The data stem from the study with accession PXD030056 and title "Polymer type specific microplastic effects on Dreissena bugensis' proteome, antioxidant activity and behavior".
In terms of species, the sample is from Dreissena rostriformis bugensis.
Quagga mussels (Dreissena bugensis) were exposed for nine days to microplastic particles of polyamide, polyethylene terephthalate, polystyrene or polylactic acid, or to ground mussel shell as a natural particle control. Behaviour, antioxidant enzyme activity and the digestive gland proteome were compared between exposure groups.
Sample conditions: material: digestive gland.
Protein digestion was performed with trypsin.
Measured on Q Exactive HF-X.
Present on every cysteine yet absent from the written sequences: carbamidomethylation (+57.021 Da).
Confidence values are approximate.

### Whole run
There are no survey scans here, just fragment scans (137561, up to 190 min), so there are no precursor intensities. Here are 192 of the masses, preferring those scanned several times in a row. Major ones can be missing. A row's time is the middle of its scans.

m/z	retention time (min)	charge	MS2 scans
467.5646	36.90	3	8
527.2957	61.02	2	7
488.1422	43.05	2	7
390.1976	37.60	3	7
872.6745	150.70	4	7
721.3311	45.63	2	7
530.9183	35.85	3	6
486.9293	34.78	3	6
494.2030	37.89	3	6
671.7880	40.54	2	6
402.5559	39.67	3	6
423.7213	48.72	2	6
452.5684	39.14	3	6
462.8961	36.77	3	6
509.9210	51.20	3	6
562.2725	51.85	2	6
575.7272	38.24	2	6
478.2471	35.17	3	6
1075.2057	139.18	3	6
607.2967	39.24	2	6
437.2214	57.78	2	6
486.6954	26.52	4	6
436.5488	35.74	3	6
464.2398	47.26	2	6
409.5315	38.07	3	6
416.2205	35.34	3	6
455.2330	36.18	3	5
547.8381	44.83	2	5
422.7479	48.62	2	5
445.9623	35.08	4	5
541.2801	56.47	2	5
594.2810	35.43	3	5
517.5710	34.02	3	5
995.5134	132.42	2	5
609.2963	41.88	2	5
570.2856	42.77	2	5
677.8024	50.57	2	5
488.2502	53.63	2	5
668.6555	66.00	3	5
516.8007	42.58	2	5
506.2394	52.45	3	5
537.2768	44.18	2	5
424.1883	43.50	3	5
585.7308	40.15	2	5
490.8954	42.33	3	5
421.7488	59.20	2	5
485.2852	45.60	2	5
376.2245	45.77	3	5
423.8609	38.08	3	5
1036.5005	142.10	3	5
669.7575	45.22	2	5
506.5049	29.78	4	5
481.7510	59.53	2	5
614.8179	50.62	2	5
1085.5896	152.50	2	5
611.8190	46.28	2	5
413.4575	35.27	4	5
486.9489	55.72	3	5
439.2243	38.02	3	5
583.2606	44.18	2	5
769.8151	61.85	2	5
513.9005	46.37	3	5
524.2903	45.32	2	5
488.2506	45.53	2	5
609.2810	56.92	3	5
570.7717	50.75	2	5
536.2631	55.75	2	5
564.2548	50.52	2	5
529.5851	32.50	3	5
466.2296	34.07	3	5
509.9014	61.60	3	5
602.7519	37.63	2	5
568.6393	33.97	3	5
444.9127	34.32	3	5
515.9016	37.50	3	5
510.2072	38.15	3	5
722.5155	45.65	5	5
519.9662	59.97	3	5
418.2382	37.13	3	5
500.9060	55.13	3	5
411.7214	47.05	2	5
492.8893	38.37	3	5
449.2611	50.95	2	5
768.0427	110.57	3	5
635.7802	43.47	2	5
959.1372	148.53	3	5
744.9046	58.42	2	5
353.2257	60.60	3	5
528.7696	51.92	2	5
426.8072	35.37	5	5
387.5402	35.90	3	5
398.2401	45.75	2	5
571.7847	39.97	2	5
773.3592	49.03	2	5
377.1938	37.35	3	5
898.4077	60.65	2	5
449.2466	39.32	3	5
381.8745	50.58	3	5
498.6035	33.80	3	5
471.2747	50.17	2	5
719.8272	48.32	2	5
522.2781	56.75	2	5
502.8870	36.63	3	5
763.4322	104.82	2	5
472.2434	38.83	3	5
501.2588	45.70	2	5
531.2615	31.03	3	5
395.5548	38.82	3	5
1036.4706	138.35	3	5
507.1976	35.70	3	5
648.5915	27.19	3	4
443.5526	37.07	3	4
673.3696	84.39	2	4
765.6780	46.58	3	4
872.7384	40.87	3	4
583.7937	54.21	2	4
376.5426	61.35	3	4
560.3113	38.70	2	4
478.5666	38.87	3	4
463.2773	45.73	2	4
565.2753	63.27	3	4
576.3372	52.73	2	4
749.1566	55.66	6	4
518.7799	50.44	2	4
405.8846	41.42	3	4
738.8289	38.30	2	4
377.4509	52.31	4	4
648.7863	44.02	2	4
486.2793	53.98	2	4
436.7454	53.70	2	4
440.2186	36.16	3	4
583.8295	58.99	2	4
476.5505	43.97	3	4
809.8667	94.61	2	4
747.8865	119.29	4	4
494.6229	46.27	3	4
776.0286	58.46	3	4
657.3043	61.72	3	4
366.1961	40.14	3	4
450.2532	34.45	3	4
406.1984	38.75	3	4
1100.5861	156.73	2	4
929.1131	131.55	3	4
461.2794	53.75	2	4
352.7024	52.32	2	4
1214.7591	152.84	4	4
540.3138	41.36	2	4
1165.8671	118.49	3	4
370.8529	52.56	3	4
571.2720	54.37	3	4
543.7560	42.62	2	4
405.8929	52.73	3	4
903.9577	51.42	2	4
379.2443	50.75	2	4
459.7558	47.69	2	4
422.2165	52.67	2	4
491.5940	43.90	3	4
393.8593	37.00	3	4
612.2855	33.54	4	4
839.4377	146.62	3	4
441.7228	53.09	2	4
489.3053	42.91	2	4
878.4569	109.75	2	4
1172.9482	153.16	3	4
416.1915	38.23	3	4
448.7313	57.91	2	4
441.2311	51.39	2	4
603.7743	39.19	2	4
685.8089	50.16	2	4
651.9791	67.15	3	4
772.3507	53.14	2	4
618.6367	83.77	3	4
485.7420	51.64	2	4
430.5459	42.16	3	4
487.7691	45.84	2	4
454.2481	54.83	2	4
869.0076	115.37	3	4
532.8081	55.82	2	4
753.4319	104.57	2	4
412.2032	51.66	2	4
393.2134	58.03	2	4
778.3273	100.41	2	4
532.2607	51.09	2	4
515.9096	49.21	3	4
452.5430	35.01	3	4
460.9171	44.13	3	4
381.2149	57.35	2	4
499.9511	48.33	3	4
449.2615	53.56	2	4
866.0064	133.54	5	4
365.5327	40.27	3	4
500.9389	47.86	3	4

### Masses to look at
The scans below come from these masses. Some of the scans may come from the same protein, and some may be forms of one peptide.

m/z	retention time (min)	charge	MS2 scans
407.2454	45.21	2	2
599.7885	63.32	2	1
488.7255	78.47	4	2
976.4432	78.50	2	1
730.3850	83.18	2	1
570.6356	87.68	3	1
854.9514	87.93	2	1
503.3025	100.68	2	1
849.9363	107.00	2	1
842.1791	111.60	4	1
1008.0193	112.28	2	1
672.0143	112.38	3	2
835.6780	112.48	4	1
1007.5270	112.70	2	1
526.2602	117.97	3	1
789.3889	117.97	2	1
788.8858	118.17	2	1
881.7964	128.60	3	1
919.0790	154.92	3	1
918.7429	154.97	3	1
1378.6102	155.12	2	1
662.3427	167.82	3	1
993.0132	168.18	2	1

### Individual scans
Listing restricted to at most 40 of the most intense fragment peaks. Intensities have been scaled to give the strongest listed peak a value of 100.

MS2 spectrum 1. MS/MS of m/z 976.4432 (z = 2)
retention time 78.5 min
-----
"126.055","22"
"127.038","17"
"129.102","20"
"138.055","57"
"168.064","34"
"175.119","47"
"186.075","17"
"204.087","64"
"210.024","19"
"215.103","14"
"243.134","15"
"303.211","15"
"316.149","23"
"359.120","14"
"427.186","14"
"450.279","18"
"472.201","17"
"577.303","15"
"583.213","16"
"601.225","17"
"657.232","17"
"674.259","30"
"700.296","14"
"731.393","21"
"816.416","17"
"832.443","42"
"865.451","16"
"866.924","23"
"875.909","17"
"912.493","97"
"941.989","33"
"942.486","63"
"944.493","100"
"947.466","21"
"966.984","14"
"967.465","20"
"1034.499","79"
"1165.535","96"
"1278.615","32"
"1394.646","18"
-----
First choice: SDIENDIMSDTSGHFKR, 75%
Fragment assignments: 175.119 (y1); 303.211 (y2); 450.279 (y3); 731.393 (y6); 832.443 (y7); 947.466 (y8); 1034.499 (y9); 1165.535 (y10); 1278.615 (y11); 316.149 (b3); 674.259 (b6); 427.186 (b4-18); 657.232 (b6-17); 359.120 (END internal); 472.201 (DIEN internal)

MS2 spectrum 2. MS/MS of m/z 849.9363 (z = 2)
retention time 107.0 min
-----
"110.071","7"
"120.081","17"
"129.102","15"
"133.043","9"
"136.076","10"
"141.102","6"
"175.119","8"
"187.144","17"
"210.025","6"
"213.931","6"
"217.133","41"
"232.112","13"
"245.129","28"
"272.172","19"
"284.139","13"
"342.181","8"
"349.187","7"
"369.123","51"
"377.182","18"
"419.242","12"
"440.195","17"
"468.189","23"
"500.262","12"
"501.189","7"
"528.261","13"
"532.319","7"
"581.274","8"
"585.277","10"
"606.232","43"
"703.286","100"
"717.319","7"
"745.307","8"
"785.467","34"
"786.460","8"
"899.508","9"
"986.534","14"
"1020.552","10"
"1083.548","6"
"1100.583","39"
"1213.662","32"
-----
First choice: EPCVINSNPGVLFPR, 99%
Source protein: Choline/carnitine acyltransferase domain-containing protein (DPMN_151398, A0A9D4J2X4, Dreissena polymorpha)
Fragment assignments: 175.119 (y1); 272.172 (y2); 419.242 (y3); 532.319 (y4); 785.467 (y7); 899.508 (y8); 986.534 (y9); 1100.583 (y10); 1213.662 (y11); 1083.548 (y10-17); 369.123 (b3-18); 468.189 (b4-18); 581.274 (b5-18); 120.081 (Imm-F); 133.043 (Imm-C(cam))

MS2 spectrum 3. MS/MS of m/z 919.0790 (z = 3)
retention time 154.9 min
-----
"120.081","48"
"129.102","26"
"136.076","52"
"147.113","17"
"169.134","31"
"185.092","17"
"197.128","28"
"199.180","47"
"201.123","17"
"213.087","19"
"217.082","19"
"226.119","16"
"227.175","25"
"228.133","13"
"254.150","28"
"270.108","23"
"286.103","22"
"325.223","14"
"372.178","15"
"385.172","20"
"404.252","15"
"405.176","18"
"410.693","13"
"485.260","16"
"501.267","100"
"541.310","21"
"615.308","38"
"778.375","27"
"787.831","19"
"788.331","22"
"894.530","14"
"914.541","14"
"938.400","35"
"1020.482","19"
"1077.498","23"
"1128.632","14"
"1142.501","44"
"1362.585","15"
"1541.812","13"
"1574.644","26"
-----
First choice: SESVMFFGPVVPDGYGFCYNPQEK isolated at M+1, 90%
Source protein: Choline/carnitine acyltransferase domain-containing protein (DPMN_151398, A0A9D4J2X4, Dreissena polymorpha)
Fragment assignments: 147.113 (y1); 501.267 (y4); 615.308 (y5); 778.375 (y6); 938.400 (y7); 1142.501 (y9); 1362.585 (y11); 1574.644 (y13); 787.831 (y13^2); 217.082 (b2); 129.102 (y1-18); 286.103 (b3-18); 385.172 (b4-18); 169.134 (PV-28 internal); 185.092 (PD-28 internal); 197.128 (PV internal); 213.087 (PD internal); 226.119 (PQ internal); 254.150 (GPV internal); 270.108 (PDG internal); 120.081 (Imm-F); 136.076 (Imm-Y); 788.331 (y13^2 13C)

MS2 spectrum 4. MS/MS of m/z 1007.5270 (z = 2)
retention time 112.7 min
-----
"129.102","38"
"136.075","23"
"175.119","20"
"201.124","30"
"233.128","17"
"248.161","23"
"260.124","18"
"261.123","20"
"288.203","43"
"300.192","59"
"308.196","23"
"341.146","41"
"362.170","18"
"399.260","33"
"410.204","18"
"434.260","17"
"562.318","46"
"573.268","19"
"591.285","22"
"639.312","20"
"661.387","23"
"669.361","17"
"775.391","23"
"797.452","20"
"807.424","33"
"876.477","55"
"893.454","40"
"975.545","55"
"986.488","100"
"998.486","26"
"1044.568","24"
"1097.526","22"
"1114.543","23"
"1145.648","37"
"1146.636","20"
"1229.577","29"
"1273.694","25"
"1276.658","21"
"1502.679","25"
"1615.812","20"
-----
First choice: SIVVLCLDQPNPSSTDLR, 90%
Source protein: Choline/carnitine acyltransferase domain-containing protein (DPMN_151398, A0A9D4J2X4, Dreissena polymorpha)
Fragment assignments: 175.119 (y1); 288.203 (y2); 775.391 (y7); 986.488 (y9); 1114.543 (y10); 1229.577 (y11); 1502.679 (y13); 201.124 (b2); 300.192 (b3); 399.260 (b4); 1097.526 (y10-17); 341.146 (DQP internal)

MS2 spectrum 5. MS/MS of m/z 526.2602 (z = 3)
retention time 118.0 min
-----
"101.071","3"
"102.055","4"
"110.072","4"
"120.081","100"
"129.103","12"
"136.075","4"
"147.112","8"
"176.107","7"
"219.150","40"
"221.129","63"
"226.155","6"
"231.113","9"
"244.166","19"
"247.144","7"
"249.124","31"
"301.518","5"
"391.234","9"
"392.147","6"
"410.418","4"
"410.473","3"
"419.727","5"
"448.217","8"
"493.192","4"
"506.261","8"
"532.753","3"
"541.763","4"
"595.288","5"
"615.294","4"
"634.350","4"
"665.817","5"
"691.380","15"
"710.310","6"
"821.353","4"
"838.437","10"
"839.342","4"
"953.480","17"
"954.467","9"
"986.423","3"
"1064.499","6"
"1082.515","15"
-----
First choice: VFTFEDFGKDFPK, 99%
Source protein: Choline/carnitine acyltransferase domain-containing protein (DPMN_151398, A0A9D4J2X4, Dreissena polymorpha)
Fragment assignments: 147.112 (y1); 244.166 (y2); 391.234 (y3); 506.261 (y4); 634.350 (y5); 691.380 (y6); 838.437 (y7); 419.727 (y7^2); 953.480 (y8); 1082.515 (y9); 541.763 (y9^2); 615.294 (y10^2); 665.817 (y11^2); 247.144 (b2); 129.103 (y1-18); 226.155 (y2-18); 1064.499 (y9-18); 532.753 (y9-18^2); 219.150 (a2); 221.129 (FT-28 internal); 231.113 (FT-18 internal); 249.124 (FT internal); 392.147 (FED internal); 448.217 (DFGK internal); 493.192 (TFED internal); 102.055 (Imm-E); 120.081 (Imm-F)

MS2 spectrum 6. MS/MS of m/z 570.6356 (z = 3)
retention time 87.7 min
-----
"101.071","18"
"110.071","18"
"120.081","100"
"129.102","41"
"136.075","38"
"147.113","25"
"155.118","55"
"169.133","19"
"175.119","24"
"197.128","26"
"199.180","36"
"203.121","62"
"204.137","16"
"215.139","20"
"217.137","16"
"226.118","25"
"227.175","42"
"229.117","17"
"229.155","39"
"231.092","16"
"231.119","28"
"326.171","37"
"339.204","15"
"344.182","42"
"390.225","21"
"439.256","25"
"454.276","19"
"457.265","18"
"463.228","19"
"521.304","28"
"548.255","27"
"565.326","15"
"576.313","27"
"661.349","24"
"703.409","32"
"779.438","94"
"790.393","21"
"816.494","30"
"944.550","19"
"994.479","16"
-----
First choice: VMIDEQTLPVEHLGK isolated at M+1, 85%
Source protein: Choline/carnitine acyltransferase domain-containing protein (DPMN_151398, A0A9D4J2X4, Dreissena polymorpha)
Fragment assignments: 147.113 (y1); 204.137 (y2); 454.276 (y4); 779.438 (y7); 390.225 (y7^2); 231.119 (b2); 129.102 (y1-18); 203.121 (a2); 326.171 (PVE internal); 439.256 (LPVE internal); 463.228 (PVEH internal); 576.313 (PVEHL internal); 101.071 (Imm-Q); 110.071 (Imm-H)

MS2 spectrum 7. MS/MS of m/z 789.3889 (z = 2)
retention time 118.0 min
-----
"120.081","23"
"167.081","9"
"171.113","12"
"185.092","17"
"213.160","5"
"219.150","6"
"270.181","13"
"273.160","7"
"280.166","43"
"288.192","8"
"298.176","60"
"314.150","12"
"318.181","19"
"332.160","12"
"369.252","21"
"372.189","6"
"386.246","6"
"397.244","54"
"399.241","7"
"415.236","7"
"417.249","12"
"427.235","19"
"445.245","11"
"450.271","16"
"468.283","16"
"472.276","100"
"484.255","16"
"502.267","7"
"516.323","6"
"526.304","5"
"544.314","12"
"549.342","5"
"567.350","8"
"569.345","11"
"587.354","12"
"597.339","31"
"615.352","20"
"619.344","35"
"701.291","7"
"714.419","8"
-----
First choice: VFTFEDFGKDFPK isolated at M+1, 45%
Source protein: Choline/carnitine acyltransferase domain-containing protein (DPMN_151398, A0A9D4J2X4, Dreissena polymorpha), if the peptide is right
Fragment assignments: 219.150 (a2); 120.081 (Imm-F)

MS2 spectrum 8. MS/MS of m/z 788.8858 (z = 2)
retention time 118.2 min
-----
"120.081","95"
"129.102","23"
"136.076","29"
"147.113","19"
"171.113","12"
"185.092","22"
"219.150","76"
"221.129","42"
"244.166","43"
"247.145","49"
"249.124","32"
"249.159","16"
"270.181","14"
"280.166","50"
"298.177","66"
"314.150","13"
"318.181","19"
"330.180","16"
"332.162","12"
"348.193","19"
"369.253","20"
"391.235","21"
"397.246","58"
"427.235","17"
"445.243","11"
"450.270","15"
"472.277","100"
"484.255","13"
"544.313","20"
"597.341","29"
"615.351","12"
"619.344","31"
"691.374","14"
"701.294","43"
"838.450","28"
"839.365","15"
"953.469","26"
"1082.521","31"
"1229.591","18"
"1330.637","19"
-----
The same neutral mass as scan 5, at another charge and at about the same time. Recurring here: that scan's b2, y1, y2, y3, y6, y7, y8 and y9.
First choice: VFTFEDFGKDFPK, 99%
Source protein: Choline/carnitine acyltransferase domain-containing protein (DPMN_151398, A0A9D4J2X4, Dreissena polymorpha)
Fragment assignments: 147.113 (y1); 244.166 (y2); 391.235 (y3); 691.374 (y6); 838.450 (y7); 953.469 (y8); 1082.521 (y9); 1229.591 (y10); 1330.637 (y11); 247.145 (b2); 348.193 (b3); 129.102 (y1-18); 330.180 (b3-18); 219.150 (a2); 120.081 (Imm-F)

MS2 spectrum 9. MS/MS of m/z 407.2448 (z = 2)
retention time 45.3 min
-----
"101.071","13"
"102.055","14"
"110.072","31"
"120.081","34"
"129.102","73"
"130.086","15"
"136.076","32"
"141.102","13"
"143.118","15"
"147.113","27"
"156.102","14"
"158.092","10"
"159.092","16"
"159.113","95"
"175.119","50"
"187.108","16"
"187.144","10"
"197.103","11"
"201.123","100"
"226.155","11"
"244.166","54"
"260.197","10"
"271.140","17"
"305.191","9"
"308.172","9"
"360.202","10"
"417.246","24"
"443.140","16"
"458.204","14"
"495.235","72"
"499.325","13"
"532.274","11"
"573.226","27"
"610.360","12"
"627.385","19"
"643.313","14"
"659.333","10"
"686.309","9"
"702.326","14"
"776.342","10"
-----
First choice: SVQAALPK, 98%
Source protein: Choline/carnitine acyltransferase domain-containing protein (DPMN_151398, A0A9D4J2X4, Dreissena polymorpha)
Fragment assignments: 147.113 (y1); 244.166 (y2); 499.325 (y5); 627.385 (y6); 187.108 (b2); 129.102 (y1-18); 130.086 (y1-17); 226.155 (y2-18); 610.360 (y6-17); 159.113 (a2); 271.140 (QAA internal); 101.071 (Imm-Q)

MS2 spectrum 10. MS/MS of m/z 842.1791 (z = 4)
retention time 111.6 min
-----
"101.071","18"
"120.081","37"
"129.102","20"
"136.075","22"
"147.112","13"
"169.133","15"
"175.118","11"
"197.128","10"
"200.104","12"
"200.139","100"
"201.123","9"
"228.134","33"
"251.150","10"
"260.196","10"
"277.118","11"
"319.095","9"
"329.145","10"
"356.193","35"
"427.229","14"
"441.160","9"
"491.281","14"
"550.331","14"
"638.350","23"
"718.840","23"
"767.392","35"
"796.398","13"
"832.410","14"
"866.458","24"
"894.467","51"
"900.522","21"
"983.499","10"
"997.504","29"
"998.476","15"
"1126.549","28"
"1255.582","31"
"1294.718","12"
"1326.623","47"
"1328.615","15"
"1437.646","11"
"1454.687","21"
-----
First choice: no peptide assigned

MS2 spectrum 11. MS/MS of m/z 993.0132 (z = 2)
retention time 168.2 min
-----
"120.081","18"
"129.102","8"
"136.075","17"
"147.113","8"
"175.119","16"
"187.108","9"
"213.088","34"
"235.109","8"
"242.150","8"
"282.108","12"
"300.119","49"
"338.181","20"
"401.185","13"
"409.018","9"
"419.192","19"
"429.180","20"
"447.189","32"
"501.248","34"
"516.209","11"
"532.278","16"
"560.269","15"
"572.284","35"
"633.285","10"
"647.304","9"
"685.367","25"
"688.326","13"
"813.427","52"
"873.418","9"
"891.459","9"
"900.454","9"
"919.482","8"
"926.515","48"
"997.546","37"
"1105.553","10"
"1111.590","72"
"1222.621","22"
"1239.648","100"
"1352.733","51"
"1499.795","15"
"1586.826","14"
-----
First choice: VSPDSFIQNAIQLAYYR, 99%
Source protein: Choline/carnitine acyltransferase domain-containing protein (DPMN_151398, A0A9D4J2X4, Dreissena polymorpha)
Fragment assignments: 175.119 (y1); 338.181 (y2); 501.248 (y3); 572.284 (y4); 685.367 (y5); 813.427 (y6); 926.515 (y7); 997.546 (y8); 1111.590 (y9); 1239.648 (y10); 1352.733 (y11); 1499.795 (y12); 1586.826 (y13); 187.108 (b2); 633.285 (b6); 1222.621 (y10-17); 213.088 (PD internal); 235.109 (SF internal); 242.150 (IQ internal); 282.108 (SPD-18 internal); 300.119 (SPD internal); 447.189 (PDSF internal); 560.269 (PDSFI internal); 688.326 (PDSFIQ internal); 120.081 (Imm-F); 136.075 (Imm-Y)

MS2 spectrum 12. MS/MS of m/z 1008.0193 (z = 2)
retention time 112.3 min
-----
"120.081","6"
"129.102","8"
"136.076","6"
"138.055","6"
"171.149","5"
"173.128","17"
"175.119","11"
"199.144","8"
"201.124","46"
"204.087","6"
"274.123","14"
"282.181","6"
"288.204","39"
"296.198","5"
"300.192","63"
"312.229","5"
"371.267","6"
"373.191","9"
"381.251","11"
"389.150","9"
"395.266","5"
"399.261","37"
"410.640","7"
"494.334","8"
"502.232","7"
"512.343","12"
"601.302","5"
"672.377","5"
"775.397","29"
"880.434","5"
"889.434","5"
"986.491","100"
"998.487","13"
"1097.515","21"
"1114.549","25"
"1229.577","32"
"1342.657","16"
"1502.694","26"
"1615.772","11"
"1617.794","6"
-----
First choice: SIVVLCLDQPNPSSTDLR isolated at M+1, 99%
Source protein: Choline/carnitine acyltransferase domain-containing protein (DPMN_151398, A0A9D4J2X4, Dreissena polymorpha)
Fragment assignments: 175.119 (y1); 288.204 (y2); 775.397 (y7); 889.434 (y8); 986.491 (y9); 1114.549 (y10); 1229.577 (y11); 1342.657 (y12); 1502.694 (y13); 1615.772 (y14); 201.124 (b2); 300.192 (b3); 399.261 (b4); 512.343 (b5); 672.377 (b6); 1097.515 (y10-17); 282.181 (b3-18); 381.251 (b4-18); 494.334 (b5-18); 173.128 (a2); 371.267 (a4); 171.149 (VV-28 internal); 199.144 (VV internal); 274.123 (LC internal); 312.229 (IVV internal); 373.191 (VLC internal); 389.150 (CLD internal); 502.232 (LCLD internal)

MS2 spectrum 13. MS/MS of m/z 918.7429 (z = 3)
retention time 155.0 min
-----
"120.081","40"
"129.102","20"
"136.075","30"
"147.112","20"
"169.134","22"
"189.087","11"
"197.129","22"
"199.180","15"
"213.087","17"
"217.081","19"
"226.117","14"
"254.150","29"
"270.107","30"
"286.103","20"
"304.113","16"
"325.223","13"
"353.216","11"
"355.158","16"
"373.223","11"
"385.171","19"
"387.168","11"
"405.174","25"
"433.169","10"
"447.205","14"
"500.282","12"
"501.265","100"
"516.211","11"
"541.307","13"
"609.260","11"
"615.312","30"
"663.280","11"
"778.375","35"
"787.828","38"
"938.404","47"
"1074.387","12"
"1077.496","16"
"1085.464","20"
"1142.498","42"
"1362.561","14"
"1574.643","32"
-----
First choice: SESVMFFGPVVPDGYGFCYNPQEK, 90%
Source protein: Choline/carnitine acyltransferase domain-containing protein (DPMN_151398, A0A9D4J2X4, Dreissena polymorpha)
Fragment assignments: 147.112 (y1); 501.265 (y4); 615.312 (y5); 778.375 (y6); 938.404 (y7); 1085.464 (y8); 1142.498 (y9); 1362.561 (y11); 1574.643 (y13); 787.828 (y13^2); 217.081 (b2); 304.113 (b3); 129.102 (y1-18); 286.103 (b3-18); 385.171 (b4-18); 516.211 (b5-18); 663.280 (b6-18); 189.087 (a2); 169.134 (PV-28 internal); 197.129 (PV internal); 213.087 (PD internal); 226.117 (PQ internal); 254.150 (GPV internal); 270.107 (PDG internal); 353.216 (GPVV internal); 355.158 (PQE internal); 433.169 (PDGY internal); 120.081 (Imm-F); 136.075 (Imm-Y)

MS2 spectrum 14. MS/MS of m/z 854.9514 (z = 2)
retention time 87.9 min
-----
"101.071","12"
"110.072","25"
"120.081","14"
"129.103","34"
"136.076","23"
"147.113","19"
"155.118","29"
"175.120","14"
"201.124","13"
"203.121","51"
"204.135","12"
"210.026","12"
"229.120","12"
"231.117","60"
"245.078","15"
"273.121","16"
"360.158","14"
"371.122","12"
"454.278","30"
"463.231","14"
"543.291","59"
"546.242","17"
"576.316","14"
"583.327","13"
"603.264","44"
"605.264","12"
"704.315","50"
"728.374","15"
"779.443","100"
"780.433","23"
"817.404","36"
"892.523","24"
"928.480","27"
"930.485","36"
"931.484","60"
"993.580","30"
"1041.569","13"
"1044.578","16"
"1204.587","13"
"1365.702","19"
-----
First choice: VMIDEQTLPVEHLGK, 99%
Source protein: Choline/carnitine acyltransferase domain-containing protein (DPMN_151398, A0A9D4J2X4, Dreissena polymorpha)
Fragment assignments: 147.113 (y1); 204.135 (y2); 454.278 (y4); 583.327 (y5); 779.443 (y7); 892.523 (y8); 993.580 (y9); 1365.702 (y12); 231.117 (b2); 129.103 (y1-18); 203.121 (a2); 360.158 (MID internal); 463.231 (PVEH internal); 576.316 (PVEHL internal); 101.071 (Imm-Q); 110.072 (Imm-H)

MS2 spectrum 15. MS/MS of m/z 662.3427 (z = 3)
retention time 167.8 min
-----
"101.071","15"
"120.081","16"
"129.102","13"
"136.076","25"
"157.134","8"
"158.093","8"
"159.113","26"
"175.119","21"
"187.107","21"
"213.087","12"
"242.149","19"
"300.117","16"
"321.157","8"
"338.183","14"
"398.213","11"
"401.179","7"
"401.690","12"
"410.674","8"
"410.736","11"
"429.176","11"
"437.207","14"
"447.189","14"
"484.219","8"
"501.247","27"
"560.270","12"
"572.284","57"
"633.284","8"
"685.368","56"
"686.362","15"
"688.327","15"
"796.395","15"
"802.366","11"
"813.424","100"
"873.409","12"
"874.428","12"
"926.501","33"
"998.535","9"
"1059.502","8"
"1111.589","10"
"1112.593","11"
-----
Same neutral mass as scan 11, at another charge and at about the same time. Recurring here: that scan's y1, y2, y3, y4, y5, y6, y7 and y9.
First choice: VSPDSFIQNAIQLAYYR, 99%
Source protein: Choline/carnitine acyltransferase domain-containing protein (DPMN_151398, A0A9D4J2X4, Dreissena polymorpha)
Fragment assignments: 175.119 (y1); 338.183 (y2); 501.247 (y3); 572.284 (y4); 685.368 (y5); 813.424 (y6); 926.501 (y7); 1111.589 (y9); 187.107 (b2); 633.284 (b6); 874.428 (b8); 1059.502 (b10); 158.093 (y1-17); 321.157 (y2-17); 484.219 (y3-17); 796.395 (y6-17); 159.113 (a2); 213.087 (PD internal); 242.149 (IQ internal); 300.117 (SPD internal); 447.189 (PDSF internal); 560.270 (PDSFI internal); 688.327 (PDSFIQ internal); 101.071 (Imm-Q); 120.081 (Imm-F); 136.076 (Imm-Y); 1112.593 (y9 13C)

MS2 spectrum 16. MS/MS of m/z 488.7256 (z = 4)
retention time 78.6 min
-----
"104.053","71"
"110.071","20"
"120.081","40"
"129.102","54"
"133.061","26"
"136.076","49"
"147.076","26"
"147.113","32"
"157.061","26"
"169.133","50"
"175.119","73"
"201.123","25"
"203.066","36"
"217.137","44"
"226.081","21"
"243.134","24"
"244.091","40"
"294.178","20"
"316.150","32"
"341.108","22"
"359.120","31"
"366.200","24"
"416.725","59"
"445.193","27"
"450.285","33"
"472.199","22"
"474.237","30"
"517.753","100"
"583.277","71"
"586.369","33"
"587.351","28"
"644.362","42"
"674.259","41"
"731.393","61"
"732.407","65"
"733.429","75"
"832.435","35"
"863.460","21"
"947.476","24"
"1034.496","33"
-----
First choice: SDIENDIMSDTSGHFKR, 75%
Fragment assignments: 175.119 (y1); 450.285 (y3); 294.178 (y4^2); 644.362 (y5); 731.393 (y6); 366.200 (y6^2); 832.435 (y7); 416.725 (y7^2); 947.476 (y8); 474.237 (y8^2); 1034.496 (y9); 517.753 (y9^2); 583.277 (y10^2); 203.066 (b2); 316.150 (b3); 445.193 (b4); 674.259 (b6); 226.081 (EN-18 internal); 243.134 (IE internal); 244.091 (EN internal); 341.108 (END-18 internal); 359.120 (END internal); 104.053 (Imm-M); 110.071 (Imm-H); 120.081 (Imm-F)

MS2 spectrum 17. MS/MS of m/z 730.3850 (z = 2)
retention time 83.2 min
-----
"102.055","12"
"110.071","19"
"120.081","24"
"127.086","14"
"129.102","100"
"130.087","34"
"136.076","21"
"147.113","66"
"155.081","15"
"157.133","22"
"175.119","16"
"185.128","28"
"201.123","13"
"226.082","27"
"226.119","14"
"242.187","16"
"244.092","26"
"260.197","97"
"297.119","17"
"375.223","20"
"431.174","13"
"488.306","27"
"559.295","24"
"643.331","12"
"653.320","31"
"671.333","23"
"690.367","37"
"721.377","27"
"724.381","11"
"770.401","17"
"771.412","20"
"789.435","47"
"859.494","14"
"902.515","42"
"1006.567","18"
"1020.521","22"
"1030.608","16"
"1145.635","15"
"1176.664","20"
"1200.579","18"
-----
First choice: ENADKLVSDLDLK, 99%
Source protein: Choline/carnitine acyltransferase domain-containing protein (DPMN_151398, A0A9D4J2X4, Dreissena polymorpha)
Fragment assignments: 147.113 (y1); 260.197 (y2); 375.223 (y3); 488.306 (y4); 690.367 (y6); 789.435 (y7); 902.515 (y8); 1030.608 (y9); 1145.635 (y10); 244.092 (b2); 671.333 (b6); 770.401 (b7); 1200.579 (b11); 129.102 (y1-18); 130.087 (y1-17); 242.187 (y2-18); 771.412 (y7-18); 226.082 (b2-18); 297.119 (b3-18); 653.320 (b6-18); 102.055 (a1); 721.377 (prec-18^2); 431.174 (SDLD internal)

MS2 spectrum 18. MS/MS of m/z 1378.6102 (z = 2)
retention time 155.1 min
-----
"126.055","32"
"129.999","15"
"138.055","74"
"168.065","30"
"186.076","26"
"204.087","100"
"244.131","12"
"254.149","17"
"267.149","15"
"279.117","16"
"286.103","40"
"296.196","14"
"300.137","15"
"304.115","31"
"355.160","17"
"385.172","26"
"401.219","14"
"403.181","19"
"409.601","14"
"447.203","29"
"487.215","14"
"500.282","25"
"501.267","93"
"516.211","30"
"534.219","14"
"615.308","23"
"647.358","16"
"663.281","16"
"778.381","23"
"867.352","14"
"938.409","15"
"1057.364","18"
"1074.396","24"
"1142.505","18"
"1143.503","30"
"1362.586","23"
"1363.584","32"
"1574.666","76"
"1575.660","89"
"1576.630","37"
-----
First choice: SESVMFFGPVVPDGYGFCYNPQEK isolated at M+2, 90%
Source protein: Choline/carnitine acyltransferase domain-containing protein (DPMN_151398, A0A9D4J2X4, Dreissena polymorpha)
Fragment assignments: 501.267 (y4); 615.308 (y5); 778.381 (y6); 938.409 (y7); 1142.505 (y9); 1362.586 (y11); 1574.666 (y13); 304.115 (b3); 403.181 (b4); 534.219 (b5); 286.103 (b3-18); 385.172 (b4-18); 516.211 (b5-18); 663.281 (b6-18); 254.149 (GPV internal); 296.196 (PVV internal); 355.160 (PQE internal); 401.219 (FGPV internal); 1143.503 (y9 13C); 1363.584 (y11 13C); 1575.660 (y13 13C)

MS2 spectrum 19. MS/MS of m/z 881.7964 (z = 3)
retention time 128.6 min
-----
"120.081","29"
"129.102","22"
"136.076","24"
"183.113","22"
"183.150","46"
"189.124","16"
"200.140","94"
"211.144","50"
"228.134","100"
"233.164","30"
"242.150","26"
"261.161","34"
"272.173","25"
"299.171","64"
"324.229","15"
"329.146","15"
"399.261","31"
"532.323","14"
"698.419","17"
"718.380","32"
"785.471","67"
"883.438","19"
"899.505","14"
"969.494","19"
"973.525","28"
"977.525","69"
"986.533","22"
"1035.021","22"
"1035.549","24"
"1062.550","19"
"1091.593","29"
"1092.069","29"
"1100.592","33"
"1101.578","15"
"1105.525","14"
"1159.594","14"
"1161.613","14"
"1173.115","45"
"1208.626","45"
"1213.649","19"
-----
Against scan 2, this peptide measures about 944.51 Da heavier. The peaks in common include that scan's y2, y4, y7, y8, y9, y10 and y11.
First choice: NIAYLDVREPCVINSNPGVLFPR, 99%
Source protein: Choline/carnitine acyltransferase domain-containing protein (DPMN_151398, A0A9D4J2X4, Dreissena polymorpha)
Fragment assignments: 272.173 (y2); 532.323 (y4); 785.471 (y7); 899.505 (y8); 986.533 (y9); 1100.592 (y10); 1213.649 (y11); 977.525 (y17^2); 1035.021 (y18^2); 1091.593 (y19^2); 1173.115 (y20^2); 1208.626 (y21^2); 228.134 (b2); 299.171 (b3); 969.494 (b17-18^2); 200.140 (a2); 233.164 (LF-28 internal); 261.161 (LF internal); 120.081 (Imm-F); 136.076 (Imm-Y)

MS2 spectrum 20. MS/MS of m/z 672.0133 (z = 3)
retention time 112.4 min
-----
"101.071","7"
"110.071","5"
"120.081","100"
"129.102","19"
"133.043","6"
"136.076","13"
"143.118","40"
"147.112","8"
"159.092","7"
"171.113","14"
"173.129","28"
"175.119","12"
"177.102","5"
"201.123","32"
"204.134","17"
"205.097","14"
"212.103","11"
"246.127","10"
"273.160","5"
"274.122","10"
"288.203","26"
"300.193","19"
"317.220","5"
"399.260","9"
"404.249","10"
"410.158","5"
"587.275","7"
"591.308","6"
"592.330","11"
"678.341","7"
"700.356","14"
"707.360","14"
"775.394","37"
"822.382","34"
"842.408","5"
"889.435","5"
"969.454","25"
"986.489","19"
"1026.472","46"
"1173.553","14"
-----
Same neutral mass as scan 4, at another charge and at about the same time. Shared peaks include scan 4's b2, b3, b4, y1, y2, y7 and y9.
First choice: SIVVLCLDQPNPSSTDLR, 99%
Source protein: Choline/carnitine acyltransferase domain-containing protein (DPMN_151398, A0A9D4J2X4, Dreissena polymorpha)
Fragment assignments: 175.119 (y1); 288.203 (y2); 591.308 (y5); 678.341 (y6); 775.394 (y7); 889.435 (y8); 986.489 (y9); 201.123 (b2); 300.193 (b3); 399.260 (b4); 969.454 (y9-17); 173.129 (a2); 101.071 (Imm-Q); 133.043 (Imm-C(cam))

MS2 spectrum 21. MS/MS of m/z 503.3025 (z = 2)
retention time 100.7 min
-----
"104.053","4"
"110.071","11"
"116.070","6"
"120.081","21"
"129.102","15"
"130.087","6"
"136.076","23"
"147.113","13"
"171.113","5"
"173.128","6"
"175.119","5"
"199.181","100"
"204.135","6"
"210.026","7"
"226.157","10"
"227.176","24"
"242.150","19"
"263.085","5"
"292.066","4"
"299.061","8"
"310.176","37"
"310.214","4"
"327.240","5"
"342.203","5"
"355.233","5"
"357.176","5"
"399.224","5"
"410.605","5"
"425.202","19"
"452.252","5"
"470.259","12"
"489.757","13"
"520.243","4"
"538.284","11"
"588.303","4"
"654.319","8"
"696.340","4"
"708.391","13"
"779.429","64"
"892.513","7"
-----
First choice: LIAGLLDYK, 99%
Source protein: Choline/carnitine acyltransferase domain-containing protein (DPMN_151398, A0A9D4J2X4, Dreissena polymorpha)
Fragment assignments: 147.113 (y1); 310.176 (y2); 425.202 (y3); 538.284 (y4); 708.391 (y6); 779.429 (y7); 892.513 (y8); 227.176 (b2); 355.233 (b4); 129.102 (y1-18); 130.087 (y1-17); 199.181 (a2); 327.240 (a4); 171.113 (GL internal); 242.150 (IAG internal); 342.203 (LLD internal); 399.224 (GLLD internal); 136.076 (Imm-Y)

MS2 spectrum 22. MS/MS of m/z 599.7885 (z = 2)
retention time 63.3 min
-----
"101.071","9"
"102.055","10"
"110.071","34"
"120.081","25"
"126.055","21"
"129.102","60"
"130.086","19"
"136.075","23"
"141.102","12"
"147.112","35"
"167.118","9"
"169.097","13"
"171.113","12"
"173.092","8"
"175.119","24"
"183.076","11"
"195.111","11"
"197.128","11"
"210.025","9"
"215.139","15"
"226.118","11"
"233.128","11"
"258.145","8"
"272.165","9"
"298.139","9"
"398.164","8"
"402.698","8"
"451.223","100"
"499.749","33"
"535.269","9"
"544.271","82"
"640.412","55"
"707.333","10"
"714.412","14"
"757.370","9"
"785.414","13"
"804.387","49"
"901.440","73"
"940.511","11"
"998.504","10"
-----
First choice: (+42.01)-SAPPPYPGNEK, 99%
Source protein: LITAF domain-containing protein (DPMN_030020, A0A9D4RHN4, Dreissena polymorpha)
Fragment assignments: 147.112 (y1); 544.271 (y5); 707.333 (y6); 804.387 (y7); 402.698 (y7^2); 901.440 (y8); 451.223 (y8^2); 499.749 (y9^2); 535.269 (y10^2); 298.139 (b3); 129.102 (y1-18); 130.086 (y1-17); 258.145 (y2-18); 183.076 (b2-18); 102.055 (a1); 173.092 (a2); 141.102 (AP-28 internal); 167.118 (PP-28 internal); 169.097 (AP internal); 195.111 (PP internal); 398.164 (PGNE internal); 136.075 (Imm-Y)

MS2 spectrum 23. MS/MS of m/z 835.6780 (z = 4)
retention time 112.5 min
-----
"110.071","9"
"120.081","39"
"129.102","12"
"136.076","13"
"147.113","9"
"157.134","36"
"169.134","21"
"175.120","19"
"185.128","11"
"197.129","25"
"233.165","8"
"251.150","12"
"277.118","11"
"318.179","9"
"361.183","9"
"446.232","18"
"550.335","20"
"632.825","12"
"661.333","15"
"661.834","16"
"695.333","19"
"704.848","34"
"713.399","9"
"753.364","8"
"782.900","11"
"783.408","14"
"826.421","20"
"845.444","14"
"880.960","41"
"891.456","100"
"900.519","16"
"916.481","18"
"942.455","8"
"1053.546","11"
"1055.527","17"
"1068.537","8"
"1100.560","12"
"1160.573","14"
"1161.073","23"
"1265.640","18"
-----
First choice: HITVVYNNNFFEVPVYGSDNKPLNTSQLK isolated at M+2, 90%
Source protein: Choline/carnitine acyltransferase domain-containing protein (DPMN_151398, A0A9D4J2X4, Dreissena polymorpha)
Fragment assignments: 147.113 (y1); 900.519 (y8); 782.900 (y14^2); 880.960 (y16^2); 251.150 (b2); 550.335 (b5); 713.399 (b6); 1055.527 (b9); 129.102 (y1-18); 110.071 (Imm-H); 120.081 (Imm-F); 136.076 (Imm-Y); 783.408 (y14^2 13C)

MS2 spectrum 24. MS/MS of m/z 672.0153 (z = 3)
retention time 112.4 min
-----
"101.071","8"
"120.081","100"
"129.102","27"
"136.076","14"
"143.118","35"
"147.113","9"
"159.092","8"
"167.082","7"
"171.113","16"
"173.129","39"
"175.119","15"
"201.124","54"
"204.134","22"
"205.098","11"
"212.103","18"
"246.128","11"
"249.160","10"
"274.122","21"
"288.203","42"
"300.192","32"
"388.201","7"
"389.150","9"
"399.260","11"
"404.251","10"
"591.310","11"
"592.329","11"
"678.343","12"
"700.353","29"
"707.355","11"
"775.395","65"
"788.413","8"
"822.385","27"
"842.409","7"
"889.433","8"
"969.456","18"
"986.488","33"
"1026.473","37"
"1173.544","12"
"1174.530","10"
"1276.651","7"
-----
The same precursor as scan 20 and at about the same time. The peaks in common include scan 20's b4, y1, y2, y5, y6, y7, y8 and y9.
First choice: SIVVLCLDQPNPSSTDLR, 99%
Source protein: Choline/carnitine acyltransferase domain-containing protein (DPMN_151398, A0A9D4J2X4, Dreissena polymorpha)
Fragment assignments: 175.119 (y1); 288.203 (y2); 591.310 (y5); 678.343 (y6); 775.395 (y7); 388.201 (y7^2); 889.433 (y8); 986.488 (y9); 201.124 (b2); 300.192 (b3); 399.260 (b4); 969.456 (y9-17); 173.129 (a2); 212.103 (PN internal); 246.128 (LC-28 internal); 274.122 (LC internal); 389.150 (CLD internal); 101.071 (Imm-Q)

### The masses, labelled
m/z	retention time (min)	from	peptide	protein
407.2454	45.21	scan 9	SVQAALPK	Choline/carnitine acyltransferase domain-containing protein (A0A9D4J2X4)
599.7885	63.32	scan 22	(+42.01)-SAPPPYPGNEK	LITAF domain-containing protein (A0A9D4RHN4)
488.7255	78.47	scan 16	SDIENDIMSDTSGHFKR (uncertain)	-
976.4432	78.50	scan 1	SDIENDIMSDTSGHFKR (uncertain)	-
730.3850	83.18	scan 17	ENADKLVSDLDLK	Choline/carnitine acyltransferase domain-containing protein (A0A9D4J2X4)
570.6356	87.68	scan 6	VMIDEQTLPVEHLGK isolated at M+1	Choline/carnitine acyltransferase domain-containing protein (A0A9D4J2X4)
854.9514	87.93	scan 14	VMIDEQTLPVEHLGK	Choline/carnitine acyltransferase domain-containing protein (A0A9D4J2X4)
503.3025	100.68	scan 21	LIAGLLDYK	Choline/carnitine acyltransferase domain-containing protein (A0A9D4J2X4)
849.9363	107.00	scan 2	EPCVINSNPGVLFPR	Choline/carnitine acyltransferase domain-containing protein (A0A9D4J2X4)
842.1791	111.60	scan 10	not assigned	-
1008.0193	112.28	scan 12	SIVVLCLDQPNPSSTDLR isolated at M+1	Choline/carnitine acyltransferase domain-containing protein (A0A9D4J2X4)
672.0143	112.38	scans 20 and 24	SIVVLCLDQPNPSSTDLR	Choline/carnitine acyltransferase domain-containing protein (A0A9D4J2X4)
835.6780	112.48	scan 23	HITVVYNNNFFEVPVYGSDNKPLNTSQLK isolated at M+2	Choline/carnitine acyltransferase domain-containing protein (A0A9D4J2X4)
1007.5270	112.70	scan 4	SIVVLCLDQPNPSSTDLR	Choline/carnitine acyltransferase domain-containing protein (A0A9D4J2X4)
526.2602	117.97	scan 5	VFTFEDFGKDFPK	Choline/carnitine acyltransferase domain-containing protein (A0A9D4J2X4)
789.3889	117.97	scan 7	VFTFEDFGKDFPK isolated at M+1 (only a guess)	Choline/carnitine acyltransferase domain-containing protein (A0A9D4J2X4), if the peptide is right
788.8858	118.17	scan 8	VFTFEDFGKDFPK	Choline/carnitine acyltransferase domain-containing protein (A0A9D4J2X4)
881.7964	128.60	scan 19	NIAYLDVREPCVINSNPGVLFPR	Choline/carnitine acyltransferase domain-containing protein (A0A9D4J2X4)
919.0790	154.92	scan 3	SESVMFFGPVVPDGYGFCYNPQEK isolated at M+1	Choline/carnitine acyltransferase domain-containing protein (A0A9D4J2X4)
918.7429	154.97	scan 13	SESVMFFGPVVPDGYGFCYNPQEK	Choline/carnitine acyltransferase domain-containing protein (A0A9D4J2X4)
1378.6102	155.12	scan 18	SESVMFFGPVVPDGYGFCYNPQEK isolated at M+2	Choline/carnitine acyltransferase domain-containing protein (A0A9D4J2X4)
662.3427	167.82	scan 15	VSPDSFIQNAIQLAYYR	Choline/carnitine acyltransferase domain-containing protein (A0A9D4J2X4)
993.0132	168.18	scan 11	VSPDSFIQNAIQLAYYR	Choline/carnitine acyltransferase domain-containing protein (A0A9D4J2X4)

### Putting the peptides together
- Scans 2, 3, 4, 5, 6, 8, 9, 11, 12, 13, 14, 15, 17, 18, 19, 20, 21, 23 and 24: 11 peptides of Choline/carnitine acyltransferase domain-containing protein (DPMN_151398, A0A9D4J2X4, Dreissena polymorpha). These scans cover residues 32-39, 104-126, 142-165, 203-231, 282-299, 395-420, 424-440 and 557-580 of its 624 residues. Scan 7 may belong here too.